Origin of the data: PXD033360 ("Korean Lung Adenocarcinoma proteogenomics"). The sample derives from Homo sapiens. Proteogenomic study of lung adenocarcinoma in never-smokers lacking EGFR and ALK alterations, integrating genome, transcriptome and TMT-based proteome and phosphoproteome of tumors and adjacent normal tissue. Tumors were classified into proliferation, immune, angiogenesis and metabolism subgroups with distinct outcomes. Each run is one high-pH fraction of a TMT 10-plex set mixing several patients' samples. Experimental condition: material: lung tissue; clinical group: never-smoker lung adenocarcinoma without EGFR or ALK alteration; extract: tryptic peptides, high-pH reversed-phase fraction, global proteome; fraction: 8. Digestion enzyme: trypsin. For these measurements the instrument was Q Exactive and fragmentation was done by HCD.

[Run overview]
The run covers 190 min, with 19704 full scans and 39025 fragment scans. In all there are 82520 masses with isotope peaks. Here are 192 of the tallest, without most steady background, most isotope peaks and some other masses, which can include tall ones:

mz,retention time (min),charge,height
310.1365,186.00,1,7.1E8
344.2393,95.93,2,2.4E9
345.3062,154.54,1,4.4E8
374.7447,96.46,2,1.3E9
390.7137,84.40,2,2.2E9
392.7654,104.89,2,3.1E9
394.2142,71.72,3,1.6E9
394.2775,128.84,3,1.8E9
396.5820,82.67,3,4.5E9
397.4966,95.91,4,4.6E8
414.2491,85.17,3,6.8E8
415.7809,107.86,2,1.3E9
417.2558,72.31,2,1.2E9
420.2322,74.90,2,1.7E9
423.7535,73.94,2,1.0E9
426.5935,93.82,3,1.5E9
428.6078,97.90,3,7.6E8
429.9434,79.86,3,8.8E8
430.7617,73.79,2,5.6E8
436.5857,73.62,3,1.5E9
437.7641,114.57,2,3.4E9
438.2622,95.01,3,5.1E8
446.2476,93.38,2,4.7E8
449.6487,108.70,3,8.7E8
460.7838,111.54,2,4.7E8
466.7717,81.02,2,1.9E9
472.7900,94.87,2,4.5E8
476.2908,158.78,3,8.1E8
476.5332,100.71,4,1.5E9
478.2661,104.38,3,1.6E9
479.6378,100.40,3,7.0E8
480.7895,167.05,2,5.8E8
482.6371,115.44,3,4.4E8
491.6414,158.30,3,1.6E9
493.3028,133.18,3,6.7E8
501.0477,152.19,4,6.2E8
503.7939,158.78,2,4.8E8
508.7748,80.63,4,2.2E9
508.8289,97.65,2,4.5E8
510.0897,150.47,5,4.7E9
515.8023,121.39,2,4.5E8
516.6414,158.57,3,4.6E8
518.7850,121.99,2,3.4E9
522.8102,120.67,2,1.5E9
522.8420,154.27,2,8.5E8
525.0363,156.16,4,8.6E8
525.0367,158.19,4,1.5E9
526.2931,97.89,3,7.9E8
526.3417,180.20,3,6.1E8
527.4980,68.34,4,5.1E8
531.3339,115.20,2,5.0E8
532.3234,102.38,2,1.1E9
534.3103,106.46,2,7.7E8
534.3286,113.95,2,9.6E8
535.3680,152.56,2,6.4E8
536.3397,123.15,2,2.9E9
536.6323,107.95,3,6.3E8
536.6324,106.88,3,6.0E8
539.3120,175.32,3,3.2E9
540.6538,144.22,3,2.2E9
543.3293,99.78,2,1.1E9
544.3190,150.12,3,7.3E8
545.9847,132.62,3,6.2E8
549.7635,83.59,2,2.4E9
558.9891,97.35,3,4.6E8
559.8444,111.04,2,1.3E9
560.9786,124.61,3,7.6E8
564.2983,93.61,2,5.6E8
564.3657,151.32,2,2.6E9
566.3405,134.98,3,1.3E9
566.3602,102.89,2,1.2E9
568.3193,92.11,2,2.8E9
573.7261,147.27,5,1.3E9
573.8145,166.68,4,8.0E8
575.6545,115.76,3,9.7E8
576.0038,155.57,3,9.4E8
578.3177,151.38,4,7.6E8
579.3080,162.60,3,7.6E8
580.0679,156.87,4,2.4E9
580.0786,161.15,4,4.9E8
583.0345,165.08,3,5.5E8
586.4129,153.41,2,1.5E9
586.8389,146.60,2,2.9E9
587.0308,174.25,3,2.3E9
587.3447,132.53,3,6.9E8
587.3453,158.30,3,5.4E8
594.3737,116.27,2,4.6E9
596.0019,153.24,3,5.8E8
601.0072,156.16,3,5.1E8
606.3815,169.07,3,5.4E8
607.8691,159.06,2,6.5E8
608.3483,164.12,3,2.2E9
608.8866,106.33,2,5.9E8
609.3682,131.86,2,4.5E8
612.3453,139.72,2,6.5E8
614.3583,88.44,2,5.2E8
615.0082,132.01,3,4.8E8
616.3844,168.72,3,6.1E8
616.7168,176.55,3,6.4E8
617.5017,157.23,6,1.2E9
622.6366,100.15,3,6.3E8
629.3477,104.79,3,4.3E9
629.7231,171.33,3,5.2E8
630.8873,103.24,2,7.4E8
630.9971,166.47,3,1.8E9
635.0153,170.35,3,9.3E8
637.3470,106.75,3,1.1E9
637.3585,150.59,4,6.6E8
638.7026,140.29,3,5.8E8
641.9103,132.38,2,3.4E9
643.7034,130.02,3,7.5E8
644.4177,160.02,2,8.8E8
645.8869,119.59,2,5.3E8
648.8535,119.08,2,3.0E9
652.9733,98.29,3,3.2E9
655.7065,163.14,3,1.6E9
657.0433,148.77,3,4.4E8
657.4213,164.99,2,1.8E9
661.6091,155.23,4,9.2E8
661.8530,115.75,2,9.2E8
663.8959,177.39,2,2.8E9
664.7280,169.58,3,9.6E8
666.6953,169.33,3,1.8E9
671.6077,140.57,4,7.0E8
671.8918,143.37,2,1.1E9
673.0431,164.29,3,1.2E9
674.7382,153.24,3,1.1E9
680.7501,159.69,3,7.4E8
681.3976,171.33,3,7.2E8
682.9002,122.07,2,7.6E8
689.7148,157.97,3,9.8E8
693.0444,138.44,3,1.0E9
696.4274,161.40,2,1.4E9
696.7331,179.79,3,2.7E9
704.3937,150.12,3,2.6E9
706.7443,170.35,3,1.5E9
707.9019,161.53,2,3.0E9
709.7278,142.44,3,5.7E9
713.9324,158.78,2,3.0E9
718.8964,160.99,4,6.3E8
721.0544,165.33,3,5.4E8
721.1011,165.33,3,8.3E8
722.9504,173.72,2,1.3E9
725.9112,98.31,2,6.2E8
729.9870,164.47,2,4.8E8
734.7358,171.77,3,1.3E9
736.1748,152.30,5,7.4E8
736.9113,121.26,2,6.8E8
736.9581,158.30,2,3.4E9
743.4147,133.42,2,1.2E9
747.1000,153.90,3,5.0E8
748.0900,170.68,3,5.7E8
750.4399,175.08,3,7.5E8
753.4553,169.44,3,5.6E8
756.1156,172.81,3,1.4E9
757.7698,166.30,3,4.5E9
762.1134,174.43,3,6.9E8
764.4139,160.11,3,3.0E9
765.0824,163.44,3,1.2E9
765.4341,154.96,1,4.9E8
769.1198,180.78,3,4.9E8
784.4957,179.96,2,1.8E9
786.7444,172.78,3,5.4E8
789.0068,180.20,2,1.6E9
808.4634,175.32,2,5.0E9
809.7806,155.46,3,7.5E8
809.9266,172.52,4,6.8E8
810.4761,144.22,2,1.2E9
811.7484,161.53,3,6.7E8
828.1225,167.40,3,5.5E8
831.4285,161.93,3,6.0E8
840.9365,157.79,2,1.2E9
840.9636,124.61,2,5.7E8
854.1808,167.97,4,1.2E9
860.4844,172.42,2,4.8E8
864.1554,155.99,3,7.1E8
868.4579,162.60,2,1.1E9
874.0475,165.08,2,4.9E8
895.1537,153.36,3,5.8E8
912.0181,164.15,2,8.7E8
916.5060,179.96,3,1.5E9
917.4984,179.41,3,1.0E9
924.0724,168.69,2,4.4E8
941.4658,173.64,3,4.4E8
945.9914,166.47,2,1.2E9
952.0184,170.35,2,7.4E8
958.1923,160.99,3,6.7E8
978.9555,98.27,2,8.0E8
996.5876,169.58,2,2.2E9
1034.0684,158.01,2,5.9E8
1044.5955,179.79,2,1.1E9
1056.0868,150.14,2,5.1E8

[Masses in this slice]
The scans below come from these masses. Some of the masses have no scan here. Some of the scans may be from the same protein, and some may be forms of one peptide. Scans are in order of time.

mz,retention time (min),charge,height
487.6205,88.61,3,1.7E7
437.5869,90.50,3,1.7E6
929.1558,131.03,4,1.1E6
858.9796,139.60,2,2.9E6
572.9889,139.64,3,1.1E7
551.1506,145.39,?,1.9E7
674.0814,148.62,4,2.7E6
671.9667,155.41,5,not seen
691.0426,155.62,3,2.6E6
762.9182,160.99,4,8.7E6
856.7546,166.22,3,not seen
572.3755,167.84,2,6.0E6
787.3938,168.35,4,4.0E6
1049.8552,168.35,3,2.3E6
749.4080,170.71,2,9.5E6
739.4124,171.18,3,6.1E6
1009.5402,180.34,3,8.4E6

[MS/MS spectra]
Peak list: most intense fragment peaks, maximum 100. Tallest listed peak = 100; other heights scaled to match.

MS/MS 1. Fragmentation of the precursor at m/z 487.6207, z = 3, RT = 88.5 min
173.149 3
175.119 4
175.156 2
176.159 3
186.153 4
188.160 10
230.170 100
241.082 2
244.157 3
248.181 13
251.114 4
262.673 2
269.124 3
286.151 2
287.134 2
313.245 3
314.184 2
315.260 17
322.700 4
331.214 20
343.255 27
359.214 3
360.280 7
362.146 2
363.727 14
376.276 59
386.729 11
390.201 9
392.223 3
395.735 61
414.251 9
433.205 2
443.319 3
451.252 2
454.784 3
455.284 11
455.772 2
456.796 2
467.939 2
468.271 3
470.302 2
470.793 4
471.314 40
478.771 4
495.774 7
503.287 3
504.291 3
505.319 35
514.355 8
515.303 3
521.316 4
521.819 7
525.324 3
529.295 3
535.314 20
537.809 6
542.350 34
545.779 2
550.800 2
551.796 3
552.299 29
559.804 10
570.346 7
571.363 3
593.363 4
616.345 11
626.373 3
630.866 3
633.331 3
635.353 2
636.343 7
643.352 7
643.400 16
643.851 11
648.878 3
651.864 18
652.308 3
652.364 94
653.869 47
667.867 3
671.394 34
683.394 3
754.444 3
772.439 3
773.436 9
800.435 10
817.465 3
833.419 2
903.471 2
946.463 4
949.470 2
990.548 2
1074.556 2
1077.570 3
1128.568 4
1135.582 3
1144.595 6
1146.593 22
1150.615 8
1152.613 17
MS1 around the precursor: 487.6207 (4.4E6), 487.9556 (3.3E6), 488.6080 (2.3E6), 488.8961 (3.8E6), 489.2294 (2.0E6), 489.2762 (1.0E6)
ID: (tmt)-LQAEEREK(tmt)
Probability correct: 99%
Runners-up: nothing close
Peak identities: whole tag = 230.170 | y2-H2O(2+) = 244.157 | ER internal = 286.151 | a1 = 315.260 | y3-NH3(2+) = 322.700 | y3(2+) = 331.214 | b1 = 343.255 | y1 = 376.276 | y4-H2O(2+) = 386.729 | y4(2+) = 395.735 | a2 = 443.319 | y5-H2O(2+) = 451.252 | b2 = 471.314 | b6(2+) = 478.771 | y6(2+) = 495.774 | y2 = 505.319 | a3 = 514.355 | b3-NH3 = 525.324 | b3 = 542.350 | y7-H2O(2+) = 550.800 | y7(2+) = 559.804 | a4 = 643.400 | b4 = 671.394 | a5 = 772.439 | y4-NH3 = 773.436 | b5 = 800.435 | y6 = 990.548

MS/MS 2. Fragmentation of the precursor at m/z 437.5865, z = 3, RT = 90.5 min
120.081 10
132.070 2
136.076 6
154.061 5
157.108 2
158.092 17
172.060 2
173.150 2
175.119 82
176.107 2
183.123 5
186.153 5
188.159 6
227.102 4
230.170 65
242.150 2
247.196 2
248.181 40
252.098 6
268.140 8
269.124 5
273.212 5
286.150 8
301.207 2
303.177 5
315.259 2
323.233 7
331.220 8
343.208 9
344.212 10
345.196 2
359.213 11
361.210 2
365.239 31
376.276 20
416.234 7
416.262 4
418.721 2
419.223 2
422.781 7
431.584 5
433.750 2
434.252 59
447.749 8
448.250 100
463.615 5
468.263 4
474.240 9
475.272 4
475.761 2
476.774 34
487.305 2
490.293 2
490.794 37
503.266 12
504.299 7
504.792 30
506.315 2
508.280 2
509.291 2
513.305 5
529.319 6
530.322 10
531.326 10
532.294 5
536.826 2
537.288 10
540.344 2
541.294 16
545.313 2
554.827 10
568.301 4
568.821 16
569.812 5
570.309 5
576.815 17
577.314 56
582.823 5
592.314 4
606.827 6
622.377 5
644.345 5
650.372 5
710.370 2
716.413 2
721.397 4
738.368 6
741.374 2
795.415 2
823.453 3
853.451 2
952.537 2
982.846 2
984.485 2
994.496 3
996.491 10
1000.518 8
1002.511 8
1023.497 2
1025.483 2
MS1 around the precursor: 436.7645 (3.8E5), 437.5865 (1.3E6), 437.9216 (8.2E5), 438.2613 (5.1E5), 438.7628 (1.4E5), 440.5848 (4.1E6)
ID: none found

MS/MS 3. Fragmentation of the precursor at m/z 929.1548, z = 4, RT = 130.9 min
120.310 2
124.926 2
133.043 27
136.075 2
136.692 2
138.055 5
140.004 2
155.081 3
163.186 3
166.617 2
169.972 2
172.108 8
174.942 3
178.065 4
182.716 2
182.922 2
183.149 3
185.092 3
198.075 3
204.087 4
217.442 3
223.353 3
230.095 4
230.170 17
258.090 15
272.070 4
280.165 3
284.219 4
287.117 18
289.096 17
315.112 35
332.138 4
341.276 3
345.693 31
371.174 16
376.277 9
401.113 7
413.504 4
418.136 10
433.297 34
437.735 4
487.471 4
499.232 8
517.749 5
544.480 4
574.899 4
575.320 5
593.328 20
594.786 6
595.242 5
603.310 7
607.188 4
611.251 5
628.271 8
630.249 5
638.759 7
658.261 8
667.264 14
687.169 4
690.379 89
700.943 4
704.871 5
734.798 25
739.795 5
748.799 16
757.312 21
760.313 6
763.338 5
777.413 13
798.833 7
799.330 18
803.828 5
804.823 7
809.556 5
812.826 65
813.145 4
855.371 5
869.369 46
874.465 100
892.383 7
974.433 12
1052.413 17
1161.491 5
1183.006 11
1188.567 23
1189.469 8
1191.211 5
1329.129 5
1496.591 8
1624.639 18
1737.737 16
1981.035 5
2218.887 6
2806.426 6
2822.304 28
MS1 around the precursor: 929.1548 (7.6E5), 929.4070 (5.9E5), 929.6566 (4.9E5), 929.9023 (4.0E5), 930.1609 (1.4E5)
ID: no confident match

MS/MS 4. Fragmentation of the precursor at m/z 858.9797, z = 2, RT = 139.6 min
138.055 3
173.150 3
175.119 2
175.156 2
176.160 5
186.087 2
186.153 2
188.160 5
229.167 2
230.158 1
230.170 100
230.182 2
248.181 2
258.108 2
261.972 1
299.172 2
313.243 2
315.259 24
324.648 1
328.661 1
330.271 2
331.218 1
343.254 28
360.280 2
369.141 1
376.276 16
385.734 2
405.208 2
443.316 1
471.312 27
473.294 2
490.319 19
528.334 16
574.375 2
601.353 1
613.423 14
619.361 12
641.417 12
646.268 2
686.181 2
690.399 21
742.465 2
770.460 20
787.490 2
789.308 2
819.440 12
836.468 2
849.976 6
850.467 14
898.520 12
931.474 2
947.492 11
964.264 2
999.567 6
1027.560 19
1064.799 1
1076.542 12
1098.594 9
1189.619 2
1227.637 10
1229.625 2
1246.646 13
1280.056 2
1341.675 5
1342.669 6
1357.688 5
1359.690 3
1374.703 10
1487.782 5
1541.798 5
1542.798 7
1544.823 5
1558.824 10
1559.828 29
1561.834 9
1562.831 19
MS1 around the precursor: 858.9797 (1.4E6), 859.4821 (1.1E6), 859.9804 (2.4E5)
ID: (tmt)-LQGLEQEAENK(tmt)
Probability correct: 99%
Runners-up: nothing close
Peak identities: QG internal = 186.087 | whole tag = 230.170 | EQ internal = 258.108 | QGL internal = 299.172 | a1 = 315.259 | b1 = 343.254 | y1 = 376.276 | a2 = 443.316 | b2 = 471.312 | y2-NH3 = 473.294 | y2 = 490.319 | b3 = 528.334 | y3-H2O = 601.353 | a4 = 613.423 | y3 = 619.361 | b4 = 641.417 | y4 = 690.399 | a5 = 742.465 | b5 = 770.460 | y5 = 819.440 | prec-H2O(2+) = 849.976 | prec-NH3(2+) = 850.467 | b6 = 898.520 | y6 = 947.492 | a7 = 999.567 | b7 = 1027.560 | y7 = 1076.542 | b8 = 1098.594 | y8 = 1189.619 | b9 = 1227.637 | y9-NH3 = 1229.625 | y9 = 1246.646 | b10 = 1341.675 | b10+i = 1342.669 | y10-NH3 = 1357.688 | y10 = 1374.703

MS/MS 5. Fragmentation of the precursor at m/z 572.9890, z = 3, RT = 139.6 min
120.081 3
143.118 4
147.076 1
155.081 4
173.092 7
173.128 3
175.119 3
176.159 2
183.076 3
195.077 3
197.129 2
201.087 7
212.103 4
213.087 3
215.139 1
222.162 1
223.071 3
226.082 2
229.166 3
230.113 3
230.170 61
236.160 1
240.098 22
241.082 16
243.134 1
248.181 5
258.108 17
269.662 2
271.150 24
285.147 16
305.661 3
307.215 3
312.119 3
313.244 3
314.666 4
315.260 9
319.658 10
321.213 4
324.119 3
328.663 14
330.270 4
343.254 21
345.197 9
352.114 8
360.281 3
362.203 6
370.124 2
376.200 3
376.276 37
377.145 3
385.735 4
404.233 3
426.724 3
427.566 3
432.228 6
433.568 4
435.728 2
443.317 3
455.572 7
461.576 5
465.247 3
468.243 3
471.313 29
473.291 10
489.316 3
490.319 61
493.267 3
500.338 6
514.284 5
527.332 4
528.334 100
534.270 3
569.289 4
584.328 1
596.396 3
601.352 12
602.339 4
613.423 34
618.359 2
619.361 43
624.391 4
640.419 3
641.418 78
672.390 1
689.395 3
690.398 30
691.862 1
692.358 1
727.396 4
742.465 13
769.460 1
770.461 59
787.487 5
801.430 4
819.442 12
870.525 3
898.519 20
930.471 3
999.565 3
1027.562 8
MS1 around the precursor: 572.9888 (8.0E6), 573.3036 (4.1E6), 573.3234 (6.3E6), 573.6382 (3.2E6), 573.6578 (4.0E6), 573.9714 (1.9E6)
Same neutral mass as scan 4, in a different charge state and at about the same time. Recurring here: scan 4's b5, b6, b7, y1, y2, y3, y4 and y5.
ID: (tmt)-LQGLEQEAENK(tmt)
Probability correct: 99%
Runners-up: nothing close
Peak identities: EA-CO internal = 173.092 | EA-H2O internal = 183.076 | EA internal = 201.087 | LE-CO internal = 215.139 | EQ-CO internal = 230.113 | whole tag = 230.170 | EQ-H2O internal = 240.098 | LE internal = 243.134 | EQ internal = 258.108 | a1 = 315.260 | b1 = 343.254 | y1 = 376.276 | a2 = 443.317 | y6-H2O(2+) = 465.247 | b2 = 471.313 | y2-NH3 = 473.291 | y2 = 490.319 | a3 = 500.338 | b3 = 528.334 | y3-H2O = 601.352 | y3-NH3 = 602.339 | a4 = 613.423 | y3 = 619.361 | b4-NH3 = 624.391 | b4 = 641.418 | y4-H2O = 672.390 | y4 = 690.398 | a5 = 742.465 | b5 = 770.461 | y5-H2O = 801.430 | y5 = 819.442 | a6 = 870.525 | b6 = 898.519 | y6-NH3 = 930.471 | a7 = 999.565 | b7 = 1027.562

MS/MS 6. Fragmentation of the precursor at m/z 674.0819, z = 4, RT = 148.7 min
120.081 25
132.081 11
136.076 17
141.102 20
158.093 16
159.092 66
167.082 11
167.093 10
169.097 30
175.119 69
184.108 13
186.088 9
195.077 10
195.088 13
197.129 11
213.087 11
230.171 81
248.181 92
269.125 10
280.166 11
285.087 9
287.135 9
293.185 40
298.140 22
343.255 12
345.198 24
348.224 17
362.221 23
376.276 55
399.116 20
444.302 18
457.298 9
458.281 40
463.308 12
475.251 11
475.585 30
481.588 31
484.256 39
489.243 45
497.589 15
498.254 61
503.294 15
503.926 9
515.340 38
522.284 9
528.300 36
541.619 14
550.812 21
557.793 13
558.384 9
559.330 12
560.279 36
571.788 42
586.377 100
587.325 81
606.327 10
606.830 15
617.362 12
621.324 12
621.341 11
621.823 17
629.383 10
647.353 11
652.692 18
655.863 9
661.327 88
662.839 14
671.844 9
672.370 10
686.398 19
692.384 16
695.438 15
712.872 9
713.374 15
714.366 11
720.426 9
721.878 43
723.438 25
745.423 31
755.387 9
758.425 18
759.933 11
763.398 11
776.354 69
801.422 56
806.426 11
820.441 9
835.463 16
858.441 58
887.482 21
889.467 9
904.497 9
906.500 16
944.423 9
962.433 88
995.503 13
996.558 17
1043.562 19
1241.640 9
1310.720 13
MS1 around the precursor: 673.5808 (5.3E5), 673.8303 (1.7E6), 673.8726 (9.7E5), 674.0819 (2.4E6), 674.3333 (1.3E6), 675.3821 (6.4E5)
ID: (tmt)-DLEVDGHFVTM(ox)QIWDTAGQER at M+1
Probability correct: 90%
Runners-up: nothing close
Peak identities: imm F = 120.081 | y1-NH3 = 158.093 | imm W = 159.092 | y1 = 175.119 | whole tag = 230.171 | y2-NH3 = 287.135 | b1 = 345.198 | b2 = 458.281 | y4 = 489.243 | b7(2+) = 498.254 | a3 = 559.330 | y5 = 560.279 | b8(2+) = 571.788 | b3 = 587.325 | b9(2+) = 621.324 | b9(2+)+i = 621.823 | y6 = 661.327 | b10-H2O(2+) = 662.839 | b10(2+) = 671.844 | b4 = 686.398 | y7 = 776.354 | b5 = 801.422 | b6 = 858.441 | y8-H2O = 944.423 | y8 = 962.433 | b7 = 995.503 | b9 = 1241.640

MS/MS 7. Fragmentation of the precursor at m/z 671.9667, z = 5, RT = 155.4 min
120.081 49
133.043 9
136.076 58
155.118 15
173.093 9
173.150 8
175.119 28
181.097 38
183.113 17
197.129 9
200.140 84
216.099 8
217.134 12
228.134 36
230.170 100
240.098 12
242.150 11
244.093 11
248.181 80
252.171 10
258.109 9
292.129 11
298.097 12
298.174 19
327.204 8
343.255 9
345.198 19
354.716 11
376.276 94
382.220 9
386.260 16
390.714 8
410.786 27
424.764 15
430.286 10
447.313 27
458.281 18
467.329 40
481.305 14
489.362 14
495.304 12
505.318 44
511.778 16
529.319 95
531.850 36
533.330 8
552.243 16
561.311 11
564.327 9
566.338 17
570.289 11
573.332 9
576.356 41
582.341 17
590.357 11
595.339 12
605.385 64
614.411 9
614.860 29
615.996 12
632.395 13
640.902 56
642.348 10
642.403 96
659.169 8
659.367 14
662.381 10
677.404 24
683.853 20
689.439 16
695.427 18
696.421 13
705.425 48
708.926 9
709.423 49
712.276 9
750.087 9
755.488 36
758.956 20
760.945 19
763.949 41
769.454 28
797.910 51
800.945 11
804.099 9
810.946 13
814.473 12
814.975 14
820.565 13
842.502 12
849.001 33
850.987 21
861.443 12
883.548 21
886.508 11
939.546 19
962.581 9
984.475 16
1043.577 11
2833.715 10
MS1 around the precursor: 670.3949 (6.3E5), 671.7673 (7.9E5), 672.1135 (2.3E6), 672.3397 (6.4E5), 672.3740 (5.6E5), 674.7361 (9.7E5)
ID: (tmt)-DLAILQC(cam)HGELDPM(ox)VPVRFGALTAEK(tmt) at M+1
Probability correct: 85%
Runners-up: (tmt)-DLAILQC(cam)HGELDP(ox)MVPVRFGALTAEK(tmt) at M+1 [15%]
Peak identities, taking the likeliest candidate: imm F = 120.081 | imm C(cam) = 133.043 | whole tag = 230.170 | GAL internal = 242.150 | b1 = 345.198 | y1 = 376.276 | a2 = 430.286 | b2 = 458.281 | y2 = 505.318 | b3 = 529.319 | y3 = 576.356 | a4 = 614.411 | b4 = 642.403 | y4 = 677.404 | b10(2+) = 683.853 | y11(2+) = 709.423 | b5 = 755.488 | y12(2+) = 758.956 | b12(2+) = 797.910 | b6 = 883.548 | b7 = 1043.577

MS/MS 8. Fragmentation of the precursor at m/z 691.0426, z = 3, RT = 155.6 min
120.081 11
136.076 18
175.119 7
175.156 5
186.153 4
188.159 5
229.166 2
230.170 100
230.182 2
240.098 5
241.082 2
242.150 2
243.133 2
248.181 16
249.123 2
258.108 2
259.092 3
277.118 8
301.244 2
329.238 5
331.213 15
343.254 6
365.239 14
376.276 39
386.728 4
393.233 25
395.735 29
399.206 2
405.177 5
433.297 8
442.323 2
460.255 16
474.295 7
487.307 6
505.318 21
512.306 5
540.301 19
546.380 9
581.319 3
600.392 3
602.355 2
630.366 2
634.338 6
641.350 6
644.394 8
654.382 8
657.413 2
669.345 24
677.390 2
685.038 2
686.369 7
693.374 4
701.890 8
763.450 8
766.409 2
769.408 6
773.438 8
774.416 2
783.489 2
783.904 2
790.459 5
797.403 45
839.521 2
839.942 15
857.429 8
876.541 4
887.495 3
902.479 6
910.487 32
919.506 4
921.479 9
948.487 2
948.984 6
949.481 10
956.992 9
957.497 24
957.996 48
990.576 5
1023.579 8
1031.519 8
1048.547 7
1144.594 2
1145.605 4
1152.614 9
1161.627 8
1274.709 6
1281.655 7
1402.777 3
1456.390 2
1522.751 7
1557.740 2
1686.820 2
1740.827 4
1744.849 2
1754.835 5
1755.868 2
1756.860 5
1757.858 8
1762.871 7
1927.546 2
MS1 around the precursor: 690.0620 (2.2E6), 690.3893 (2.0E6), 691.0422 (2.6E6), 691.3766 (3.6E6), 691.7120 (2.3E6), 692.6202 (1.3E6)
ID: (tmt)-YFEQLLEEEREK(tmt)
Probability correct: 99%
Runners-up: nothing close
Peak identities: imm F = 120.081 | imm Y = 136.076 | whole tag = 230.170 | EQ-H2O internal = 240.098 | EE-H2O internal = 241.082 | QL internal = 242.150 | LE internal = 243.133 | FE-CO internal = 249.123 | EQ internal = 258.108 | EE internal = 259.092 | FE internal = 277.118 | y3(2+) = 331.213 | a1 = 365.239 | y1 = 376.276 | y4-H2O(2+) = 386.728 | b1 = 393.233 | y4(2+) = 395.735 | FEQ internal = 405.177 | y5(2+) = 460.255 | y2-H2O = 487.307 | y2 = 505.318 | a2 = 512.306 | b2 = 540.301 | y7(2+) = 581.319 | a3 = 641.350 | y3-NH3 = 644.394 | b3 = 669.345 | prec-H2O(3+) = 685.038 | y9-NH3(2+) = 693.374 | y9(2+) = 701.890 | y10(2+) = 766.409 | a4 = 769.408 | y4-NH3 = 773.438 | b10(2+) = 783.904 | y4 = 790.459 | b4 = 797.403 | y11(2+) = 839.942 | y5-NH3 = 902.479 | b5 = 910.487 | y5 = 919.506 | b6 = 1023.579 | y6-NH3 = 1031.519 | y6 = 1048.547 | y7-NH3 = 1144.594 | b7 = 1152.614 | y7 = 1161.627 | y8 = 1274.709 | b8 = 1281.655 | y9 = 1402.777

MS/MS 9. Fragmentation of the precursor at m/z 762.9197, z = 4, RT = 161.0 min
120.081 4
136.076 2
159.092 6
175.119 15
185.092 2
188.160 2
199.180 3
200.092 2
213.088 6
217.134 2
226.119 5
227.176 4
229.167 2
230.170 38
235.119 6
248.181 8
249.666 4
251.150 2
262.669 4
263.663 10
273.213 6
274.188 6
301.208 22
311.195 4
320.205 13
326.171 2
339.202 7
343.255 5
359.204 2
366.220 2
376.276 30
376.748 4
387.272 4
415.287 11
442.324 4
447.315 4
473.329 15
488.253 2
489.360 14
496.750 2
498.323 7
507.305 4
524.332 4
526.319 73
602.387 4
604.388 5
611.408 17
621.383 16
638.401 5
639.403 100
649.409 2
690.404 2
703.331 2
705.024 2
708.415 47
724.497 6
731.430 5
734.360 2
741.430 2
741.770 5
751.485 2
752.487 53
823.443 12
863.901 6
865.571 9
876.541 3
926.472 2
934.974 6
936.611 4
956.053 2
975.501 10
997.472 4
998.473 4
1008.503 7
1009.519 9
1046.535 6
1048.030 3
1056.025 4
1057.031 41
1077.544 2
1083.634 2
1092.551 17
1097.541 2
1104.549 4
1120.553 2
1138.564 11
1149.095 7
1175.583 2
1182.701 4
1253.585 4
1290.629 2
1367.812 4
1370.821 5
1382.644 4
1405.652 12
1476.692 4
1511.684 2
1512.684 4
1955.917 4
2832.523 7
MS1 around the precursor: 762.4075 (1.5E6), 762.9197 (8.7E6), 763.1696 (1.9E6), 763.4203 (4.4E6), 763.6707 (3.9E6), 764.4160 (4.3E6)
ID: (tmt)-APQLLIAPFK(tmt)EEDEWDSPHIVR
Probability correct: 99%
Runners-up: nothing close
Peak identities: imm F = 120.081 | imm W = 159.092 | y1 = 175.119 | SP internal = 185.092 | LL-CO internal = 199.180 | PQ internal = 226.119 | LL internal = 227.176 | whole tag = 230.170 | PH internal = 235.119 | HI internal = 251.150 | y4(2+) = 262.669 | a1 = 273.213 | y2 = 274.188 | b1 = 301.208 | y5(2+) = 311.195 | PQL internal = 339.202 | y3 = 387.272 | y8-NH3(2+) = 496.750 | a3 = 498.323 | y4-NH3 = 507.305 | y4 = 524.332 | b3 = 526.319 | PFK(tmt) internal = 602.387 | a4 = 611.408 | y5 = 621.383 | b4 = 639.403 | y6-H2O = 690.404 | y15(3+) = 705.024 | y6 = 708.415 | a5 = 724.497 | PFK(tmt)E internal = 731.430 | b5 = 752.487 | y7 = 823.443 | b6 = 865.571 | y13(2+) = 934.974 | b7 = 936.611 | b13(2+) = 956.053 | PFK(tmt)EED internal = 975.501 | y14(2+) = 1008.503 | y8 = 1009.519 | y15-H2O(2+) = 1048.030 | y15(2+) = 1057.031 | y16(2+) = 1092.551 | y9-H2O = 1120.553 | y9 = 1138.564 | y17(2+) = 1149.095 | y10 = 1253.585 | y11 = 1382.644 | y12 = 1511.684

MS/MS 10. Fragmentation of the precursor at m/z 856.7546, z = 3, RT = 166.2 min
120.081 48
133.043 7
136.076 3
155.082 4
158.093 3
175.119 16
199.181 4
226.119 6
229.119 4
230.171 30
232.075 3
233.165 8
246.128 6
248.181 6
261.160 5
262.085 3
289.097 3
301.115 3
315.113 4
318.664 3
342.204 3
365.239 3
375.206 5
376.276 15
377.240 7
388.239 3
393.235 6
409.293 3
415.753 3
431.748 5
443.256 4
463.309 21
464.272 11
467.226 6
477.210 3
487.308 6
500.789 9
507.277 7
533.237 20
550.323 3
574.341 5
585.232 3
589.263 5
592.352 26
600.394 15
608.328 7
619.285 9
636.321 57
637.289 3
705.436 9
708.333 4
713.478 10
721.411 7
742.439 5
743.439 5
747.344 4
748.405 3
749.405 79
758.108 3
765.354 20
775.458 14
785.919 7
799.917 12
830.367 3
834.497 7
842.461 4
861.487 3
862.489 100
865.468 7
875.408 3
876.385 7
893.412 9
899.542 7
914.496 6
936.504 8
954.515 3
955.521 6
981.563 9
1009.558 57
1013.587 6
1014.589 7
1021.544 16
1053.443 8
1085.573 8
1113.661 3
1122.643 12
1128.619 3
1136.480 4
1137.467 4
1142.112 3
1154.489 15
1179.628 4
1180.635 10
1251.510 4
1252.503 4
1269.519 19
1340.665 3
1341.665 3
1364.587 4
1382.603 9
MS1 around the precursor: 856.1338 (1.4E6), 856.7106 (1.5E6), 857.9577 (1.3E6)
ID: (tmt)-YNELLFIIDTC(cam)QGASM(ox)YER
Probability correct: 90%
Runners-up: nothing close
Peak identities: imm F = 120.081 | imm C(cam) = 133.043 | imm Y = 136.076 | y1-NH3 = 158.093 | y1 = 175.119 | ID internal = 229.119 | whole tag = 230.171 | LF-CO internal = 233.165 | LF internal = 261.160 | TC(cam) internal = 262.085 | C(cam)Q internal = 289.097 | IID internal = 342.204 | a1 = 365.239 | b1 = 393.235 | y3 = 467.226 | b2 = 507.277 | a3 = 608.328 | b3 = 636.321 | y6-CH4SO = 708.333 | a4 = 721.411 | b4 = 749.405 | y7-CH4SO = 765.354 | a5 = 834.497 | b5 = 862.489 | y8-CH4SO = 893.412 | a6 = 981.563 | b6 = 1009.558 | y9-CH4SO = 1053.443 | b7 = 1122.643 | y10-CH4SO = 1154.489 | y11-CH4SO = 1269.519 | y12-CH4SO = 1382.603
Probably co-isolated: (tmt)-GTVLLADNVIC(cam)PGAPDFLAHVR, charge 3, m/z 855.47; its peaks: b2 = 388.239 | b3 = 487.308 | b4 = 600.394 | b5 = 713.478 | y6 = 742.439 | b7 = 899.542 | y8 = 954.515 | b8 = 1013.587 | y11 = 1179.628

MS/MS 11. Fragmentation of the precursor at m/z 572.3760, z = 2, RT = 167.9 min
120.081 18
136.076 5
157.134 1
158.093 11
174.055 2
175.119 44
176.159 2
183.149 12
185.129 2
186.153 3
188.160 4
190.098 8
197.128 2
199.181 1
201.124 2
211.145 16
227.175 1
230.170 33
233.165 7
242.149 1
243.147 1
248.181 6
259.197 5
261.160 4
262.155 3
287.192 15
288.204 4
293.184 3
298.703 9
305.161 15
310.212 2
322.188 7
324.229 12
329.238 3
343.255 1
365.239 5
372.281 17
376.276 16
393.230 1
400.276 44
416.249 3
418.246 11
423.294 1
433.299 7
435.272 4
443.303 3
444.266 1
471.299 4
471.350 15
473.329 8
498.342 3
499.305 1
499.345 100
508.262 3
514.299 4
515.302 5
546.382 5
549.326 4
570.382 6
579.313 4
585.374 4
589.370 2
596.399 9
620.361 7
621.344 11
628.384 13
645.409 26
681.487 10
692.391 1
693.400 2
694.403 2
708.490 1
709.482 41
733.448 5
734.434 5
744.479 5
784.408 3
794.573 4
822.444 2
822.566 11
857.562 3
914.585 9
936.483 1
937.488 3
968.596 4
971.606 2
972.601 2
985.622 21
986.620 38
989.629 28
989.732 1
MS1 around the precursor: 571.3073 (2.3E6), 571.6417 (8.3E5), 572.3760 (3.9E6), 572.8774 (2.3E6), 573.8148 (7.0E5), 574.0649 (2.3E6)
ID: (tmt)-GLVPILFR
Probability correct: 99%
Runners-up: nothing close
Peak identities: imm F = 120.081 | y1-NH3 = 158.093 | y1 = 175.119 | PI-CO internal = 183.149 | VP internal = 197.128 | IL-CO internal = 199.181 | PI internal = 211.145 | IL internal = 227.175 | whole tag = 230.170 | LF-CO internal = 233.165 | a1 = 259.197 | LF internal = 261.160 | b1 = 287.192 | y2-NH3 = 305.161 | LVP internal = 310.212 | y2 = 322.188 | PIL internal = 324.229 | a2 = 372.281 | b2 = 400.276 | y3-NH3 = 418.246 | LVPI internal = 423.294 | y3 = 435.272 | PILF internal = 471.299 | a3 = 471.350 | b3 = 499.345 | b4 = 596.399 | y5-NH3 = 628.384 | y5 = 645.409 | a5 = 681.487 | b5 = 709.482 | y6 = 744.479 | a6 = 794.573 | b6 = 822.566 | y7 = 857.562

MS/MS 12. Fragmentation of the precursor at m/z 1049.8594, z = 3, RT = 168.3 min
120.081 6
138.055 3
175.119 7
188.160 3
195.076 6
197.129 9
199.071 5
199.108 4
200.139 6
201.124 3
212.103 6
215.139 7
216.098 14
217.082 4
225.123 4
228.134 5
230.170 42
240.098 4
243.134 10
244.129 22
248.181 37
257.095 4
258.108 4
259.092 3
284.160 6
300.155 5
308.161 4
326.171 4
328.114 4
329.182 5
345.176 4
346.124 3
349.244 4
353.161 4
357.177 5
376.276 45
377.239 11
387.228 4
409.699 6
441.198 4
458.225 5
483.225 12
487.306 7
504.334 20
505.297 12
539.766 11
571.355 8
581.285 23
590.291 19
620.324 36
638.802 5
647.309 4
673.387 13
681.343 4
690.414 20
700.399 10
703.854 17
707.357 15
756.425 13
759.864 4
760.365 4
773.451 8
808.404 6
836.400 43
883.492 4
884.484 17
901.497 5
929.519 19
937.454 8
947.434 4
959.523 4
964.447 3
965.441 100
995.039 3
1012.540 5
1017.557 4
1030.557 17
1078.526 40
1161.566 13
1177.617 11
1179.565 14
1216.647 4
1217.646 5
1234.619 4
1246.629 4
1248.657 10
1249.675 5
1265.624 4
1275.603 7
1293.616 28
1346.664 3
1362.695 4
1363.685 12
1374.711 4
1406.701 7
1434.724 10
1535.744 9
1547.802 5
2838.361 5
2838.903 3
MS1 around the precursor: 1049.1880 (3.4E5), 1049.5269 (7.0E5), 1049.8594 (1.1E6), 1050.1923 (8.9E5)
ID: (tmt)-FQDSEEITNIELADAFEQM(ox)WQK(tmt) at M+1
Probability correct: 90%
Runners-up: nothing close
Peak identities: imm F = 120.081 | IT-H2O internal = 197.129 | SE-H2O internal = 199.071 | NI-CO internal = 200.139 | IT internal = 215.139 | TN internal = 216.098 | SE internal = 217.082 | EI-H2O internal = 225.123 | NI internal = 228.134 | whole tag = 230.170 | EQ-H2O internal = 240.098 | EI internal = 243.134 | EQ internal = 258.108 | EE internal = 259.092 | LAD internal = 300.155 | SEE-H2O internal = 328.114 | ITN internal = 329.182 | SEE internal = 346.124 | a1 = 349.244 | NIE internal = 357.177 | y1 = 376.276 | b1 = 377.239 | EITN internal = 458.225 | y2-NH3 = 487.306 | y2 = 504.334 | b2 = 505.297 | b3 = 620.324 | y3-NH3 = 673.387 | y3 = 690.414 | b4 = 707.357 | y4-CH4SO = 773.451 | a5 = 808.404 | b5 = 836.400 | b6-H2O = 947.434 | b6 = 965.441 | y6-CH4SO = 1030.557 | b7 = 1078.526 | b8-H2O = 1161.566 | y7-CH4SO = 1177.617 | b8 = 1179.565 | y8-CH4SO = 1248.657 | a9 = 1265.624 | b9-H2O = 1275.603 | b9 = 1293.616 | y9-CH4SO = 1363.685 | b10 = 1406.701 | y10-CH4SO = 1434.724 | b11 = 1535.744 | y11-CH4SO = 1547.802

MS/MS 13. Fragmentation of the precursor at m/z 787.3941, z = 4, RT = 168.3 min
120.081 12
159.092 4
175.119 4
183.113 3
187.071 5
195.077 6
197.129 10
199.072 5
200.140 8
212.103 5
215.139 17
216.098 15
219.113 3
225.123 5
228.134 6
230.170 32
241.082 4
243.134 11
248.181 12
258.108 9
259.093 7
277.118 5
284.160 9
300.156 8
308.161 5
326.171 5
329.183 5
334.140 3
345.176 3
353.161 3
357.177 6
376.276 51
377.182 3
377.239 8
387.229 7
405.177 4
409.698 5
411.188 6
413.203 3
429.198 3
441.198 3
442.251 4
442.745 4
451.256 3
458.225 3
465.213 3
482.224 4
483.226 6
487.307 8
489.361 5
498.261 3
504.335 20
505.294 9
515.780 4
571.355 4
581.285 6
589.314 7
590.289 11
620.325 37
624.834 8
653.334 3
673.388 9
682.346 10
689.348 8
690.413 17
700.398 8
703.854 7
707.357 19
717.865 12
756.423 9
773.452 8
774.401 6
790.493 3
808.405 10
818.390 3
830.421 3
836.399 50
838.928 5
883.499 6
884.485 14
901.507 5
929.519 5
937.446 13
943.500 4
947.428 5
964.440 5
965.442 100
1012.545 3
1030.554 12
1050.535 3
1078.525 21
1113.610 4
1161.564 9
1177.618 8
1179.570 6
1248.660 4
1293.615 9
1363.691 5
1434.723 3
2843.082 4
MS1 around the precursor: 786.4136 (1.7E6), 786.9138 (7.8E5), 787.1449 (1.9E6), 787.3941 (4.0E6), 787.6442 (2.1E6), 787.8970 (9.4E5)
ID: (tmt)-FQDSEEITNIELADAFEQM(ox)WQK(tmt)
Probability correct: 99%
Runners-up: nothing close
Peak identities: imm F = 120.081 | imm W = 159.092 | AD internal = 187.071 | IT-H2O internal = 197.129 | NI-CO internal = 200.140 | IT internal = 215.139 | TN internal = 216.098 | AF internal = 219.113 | EI-H2O internal = 225.123 | NI internal = 228.134 | whole tag = 230.170 | EE-H2O internal = 241.082 | EI internal = 243.134 | EQ internal = 258.108 | EE internal = 259.093 | FE internal = 277.118 | LAD internal = 300.156 | ITN internal = 329.183 | DAF internal = 334.140 | NIE internal = 357.177 | y1 = 376.276 | b1 = 377.239 | FEQ internal = 405.177 | ELAD internal = 429.198 | EITN internal = 458.225 | y2-NH3 = 487.307 | y2 = 504.335 | b2 = 505.294 | b3 = 620.325 | y3-NH3 = 673.388 | b4-H2O = 689.348 | y3 = 690.413 | b4 = 707.357 | y4-CH4SO = 773.452 | a5 = 808.405 | b5-H2O = 818.390 | b5 = 836.399 | y5-CH4SO = 901.507 | a6 = 937.446 | b6-H2O = 947.428 | b6 = 965.442 | y6-CH4SO = 1030.554 | a7 = 1050.535 | b7 = 1078.525 | b8-H2O = 1161.564 | y7-CH4SO = 1177.618 | b8 = 1179.570 | y8-CH4SO = 1248.660 | b9 = 1293.615 | y9-CH4SO = 1363.691 | y10-CH4SO = 1434.723

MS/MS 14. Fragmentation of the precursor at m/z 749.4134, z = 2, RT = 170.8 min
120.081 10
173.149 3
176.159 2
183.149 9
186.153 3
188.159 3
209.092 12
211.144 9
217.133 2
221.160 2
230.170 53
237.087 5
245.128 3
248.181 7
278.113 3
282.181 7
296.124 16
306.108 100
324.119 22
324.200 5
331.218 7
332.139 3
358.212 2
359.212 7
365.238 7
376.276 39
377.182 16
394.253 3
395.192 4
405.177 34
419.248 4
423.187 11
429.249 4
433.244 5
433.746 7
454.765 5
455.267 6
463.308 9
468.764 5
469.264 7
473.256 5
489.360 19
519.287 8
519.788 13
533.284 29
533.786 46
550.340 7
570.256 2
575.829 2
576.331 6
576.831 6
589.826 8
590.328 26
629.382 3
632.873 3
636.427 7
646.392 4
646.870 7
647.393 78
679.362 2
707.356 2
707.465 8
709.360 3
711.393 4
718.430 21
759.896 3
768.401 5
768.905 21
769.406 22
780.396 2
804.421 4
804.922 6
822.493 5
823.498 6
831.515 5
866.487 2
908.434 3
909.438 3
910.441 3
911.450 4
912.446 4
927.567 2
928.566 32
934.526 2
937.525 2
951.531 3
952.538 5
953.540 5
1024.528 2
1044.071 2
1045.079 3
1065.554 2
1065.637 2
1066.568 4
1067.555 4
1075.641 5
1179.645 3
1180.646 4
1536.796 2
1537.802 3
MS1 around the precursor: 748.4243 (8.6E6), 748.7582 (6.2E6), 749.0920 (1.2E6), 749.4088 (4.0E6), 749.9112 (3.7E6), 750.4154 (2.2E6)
ID: not identified

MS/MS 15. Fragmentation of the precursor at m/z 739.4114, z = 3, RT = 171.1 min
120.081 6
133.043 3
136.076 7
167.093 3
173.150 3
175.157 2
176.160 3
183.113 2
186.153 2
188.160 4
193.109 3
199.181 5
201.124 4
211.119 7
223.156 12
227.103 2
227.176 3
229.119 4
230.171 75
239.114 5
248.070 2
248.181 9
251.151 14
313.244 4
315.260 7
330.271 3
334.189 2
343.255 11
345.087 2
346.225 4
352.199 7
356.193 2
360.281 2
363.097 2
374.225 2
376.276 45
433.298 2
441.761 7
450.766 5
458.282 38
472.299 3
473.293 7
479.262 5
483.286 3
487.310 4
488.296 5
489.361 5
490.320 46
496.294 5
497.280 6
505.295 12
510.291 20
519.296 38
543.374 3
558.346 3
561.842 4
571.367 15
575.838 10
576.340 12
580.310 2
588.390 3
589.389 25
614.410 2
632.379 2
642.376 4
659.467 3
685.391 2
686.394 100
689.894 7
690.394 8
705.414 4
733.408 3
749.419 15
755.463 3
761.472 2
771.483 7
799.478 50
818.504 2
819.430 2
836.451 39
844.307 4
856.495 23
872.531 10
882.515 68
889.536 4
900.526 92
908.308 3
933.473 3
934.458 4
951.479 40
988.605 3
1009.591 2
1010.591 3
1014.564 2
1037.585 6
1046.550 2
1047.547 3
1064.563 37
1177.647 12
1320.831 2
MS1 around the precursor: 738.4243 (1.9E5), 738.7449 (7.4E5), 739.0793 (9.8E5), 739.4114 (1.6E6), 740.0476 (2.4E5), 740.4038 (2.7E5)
ID: (tmt)-LDIDLTHLIDSC(cam)VNK(tmt) at M+2
Probability correct: 99%
Runners-up: nothing close
Peak identities: imm C(cam) = 133.043 | LI-CO internal = 199.181 | DI-CO internal = 201.124 | TH-CO internal = 211.119 | HL-CO internal = 223.156 | LI internal = 227.176 | DI internal = 229.119 | whole tag = 230.171 | TH internal = 239.114 | SC(cam) internal = 248.070 | HL internal = 251.151 | a1 = 315.260 | LTH-H2O internal = 334.189 | b1 = 343.255 | DSC(cam)-H2O internal = 345.087 | LTH internal = 352.199 | DSC(cam) internal = 363.097 | y1 = 376.276 | b2 = 458.282 | y2-NH3 = 473.293 | HLID internal = 479.262 | y2 = 490.320 | b7-H2O(2+) = 510.291 | b7(2+) = 519.296 | a3 = 543.374 | b3 = 571.367 | b8(2+) = 575.838 | b8(2+)+i = 576.340 | y3 = 589.389 | b9(2+) = 632.379 | b4 = 686.394 | b10(2+) = 689.894 | b10(2+)+i = 690.394 | b11(2+) = 733.408 | y4 = 749.419 | a5 = 771.483 | b5 = 799.478 | y5-NH3 = 819.430 | y5 = 836.451 | a6 = 872.531 | b6-H2O = 882.515 | b6 = 900.526 | y6-H2O = 933.473 | y6-NH3 = 934.458 | y6 = 951.479 | a7 = 1009.591 | a7+i = 1010.591 | b7 = 1037.585 | y7-H2O = 1046.550 | y7-H2O+i = 1047.547 | y7 = 1064.563 | y8 = 1177.647

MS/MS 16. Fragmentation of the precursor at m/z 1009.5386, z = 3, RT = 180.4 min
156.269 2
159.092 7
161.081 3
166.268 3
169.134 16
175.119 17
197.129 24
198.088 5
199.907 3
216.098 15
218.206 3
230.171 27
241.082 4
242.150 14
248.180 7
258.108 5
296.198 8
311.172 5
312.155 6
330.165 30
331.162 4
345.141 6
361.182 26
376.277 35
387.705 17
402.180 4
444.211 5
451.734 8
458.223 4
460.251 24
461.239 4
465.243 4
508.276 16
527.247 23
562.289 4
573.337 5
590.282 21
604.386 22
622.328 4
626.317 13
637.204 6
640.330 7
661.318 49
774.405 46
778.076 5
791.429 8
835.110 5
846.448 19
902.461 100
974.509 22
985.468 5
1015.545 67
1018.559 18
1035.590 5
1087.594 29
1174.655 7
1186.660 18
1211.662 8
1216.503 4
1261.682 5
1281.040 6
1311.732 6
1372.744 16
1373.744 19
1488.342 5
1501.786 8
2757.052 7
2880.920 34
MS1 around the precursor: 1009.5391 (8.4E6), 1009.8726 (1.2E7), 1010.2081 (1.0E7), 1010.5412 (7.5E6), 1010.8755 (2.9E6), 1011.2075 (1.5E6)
ID: (tmt)-C(cam)AEALQLPVVSQEWVIQC(cam)LIVGER
Probability correct: 99%
Runners-up: nothing close
Peak identities: imm W = 159.092 | PV-CO internal = 169.134 | y1 = 175.119 | PV internal = 197.129 | SQ-H2O internal = 198.088 | SQ internal = 216.098 | whole tag = 230.171 | LQ internal = 242.150 | QE internal = 258.108 | PVV internal = 296.198 | SQE internal = 345.141 | y3 = 361.182 | IQC(cam) internal = 402.180 | VSQE internal = 444.211 | y4 = 460.251 | b2 = 461.239 | a3 = 562.289 | y5 = 573.337 | b3 = 590.282 | PVVSQE internal = 640.330 | b4 = 661.318 | b5 = 774.405 | y7 = 846.448 | b6 = 902.461 | y8 = 974.509 | b7 = 1015.545 | y9 = 1087.594 | y20-H2O(2+) = 1174.655 | y10 = 1186.660 | b9 = 1211.662 | y11 = 1372.744 | y11+i = 1373.744 | y12 = 1501.786

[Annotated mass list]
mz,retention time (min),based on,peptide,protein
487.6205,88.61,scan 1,(tmt)-LQAEEREK(tmt),CGN
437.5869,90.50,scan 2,not assigned,-
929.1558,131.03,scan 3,not assigned,-
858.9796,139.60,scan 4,(tmt)-LQGLEQEAENK(tmt),CGN
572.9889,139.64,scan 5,(tmt)-LQGLEQEAENK(tmt),CGN
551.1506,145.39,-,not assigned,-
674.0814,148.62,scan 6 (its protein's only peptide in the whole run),(tmt)-DLEVDGHFVTM(ox)QIWDTAGQER at M+1,RAB9A (rests on one peptide)
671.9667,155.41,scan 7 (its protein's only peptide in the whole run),(tmt)-DLAILQC(cam)HGELDPM(ox)VPVRFGALTAEK(tmt) at M+1 (site uncertain),LYPLA2 (rests on one peptide)
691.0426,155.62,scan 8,(tmt)-YFEQLLEEEREK(tmt),P4HA2
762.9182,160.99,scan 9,(tmt)-APQLLIAPFK(tmt)EEDEWDSPHIVR,P4HA2
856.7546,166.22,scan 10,(tmt)-YNELLFIIDTC(cam)QGASM(ox)YER,PIGK
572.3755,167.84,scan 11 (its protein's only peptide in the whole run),(tmt)-GLVPILFR,SLC25A51 (or a close relative) (rests on one peptide)
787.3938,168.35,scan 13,(tmt)-FQDSEEITNIELADAFEQM(ox)WQK(tmt),PIGK
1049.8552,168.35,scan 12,(tmt)-FQDSEEITNIELADAFEQM(ox)WQK(tmt) at M+1,PIGK
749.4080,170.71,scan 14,not assigned,-
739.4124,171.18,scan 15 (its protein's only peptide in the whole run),(tmt)-LDIDLTHLIDSC(cam)VNK(tmt) at M+2,DIAPH2 (rests on one peptide)
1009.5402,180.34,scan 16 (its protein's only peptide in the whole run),(tmt)-C(cam)AEALQLPVVSQEWVIQC(cam)LIVGER,TP53BP1 (rests on one peptide)

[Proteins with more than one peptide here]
- Scans 1, 4 and 5: 2 peptides of Cingulin (CGN, Q9P2M7). These scans cover residues 943-953 and 1061-1068 of its 1203 residues.
- Scans 8 and 9: 2 peptides of Prolyl 4-hydroxylase subunit alpha-2 (P4HA2, O15460). These scans cover residues 249-260 and 319-340 of its 535 residues.
- Scans 10, 12 and 13: 2 peptides of GPI-anchor transamidase (PIGK, Q92643). These scans cover residues 172-193 and 196-214 of its 395 residues.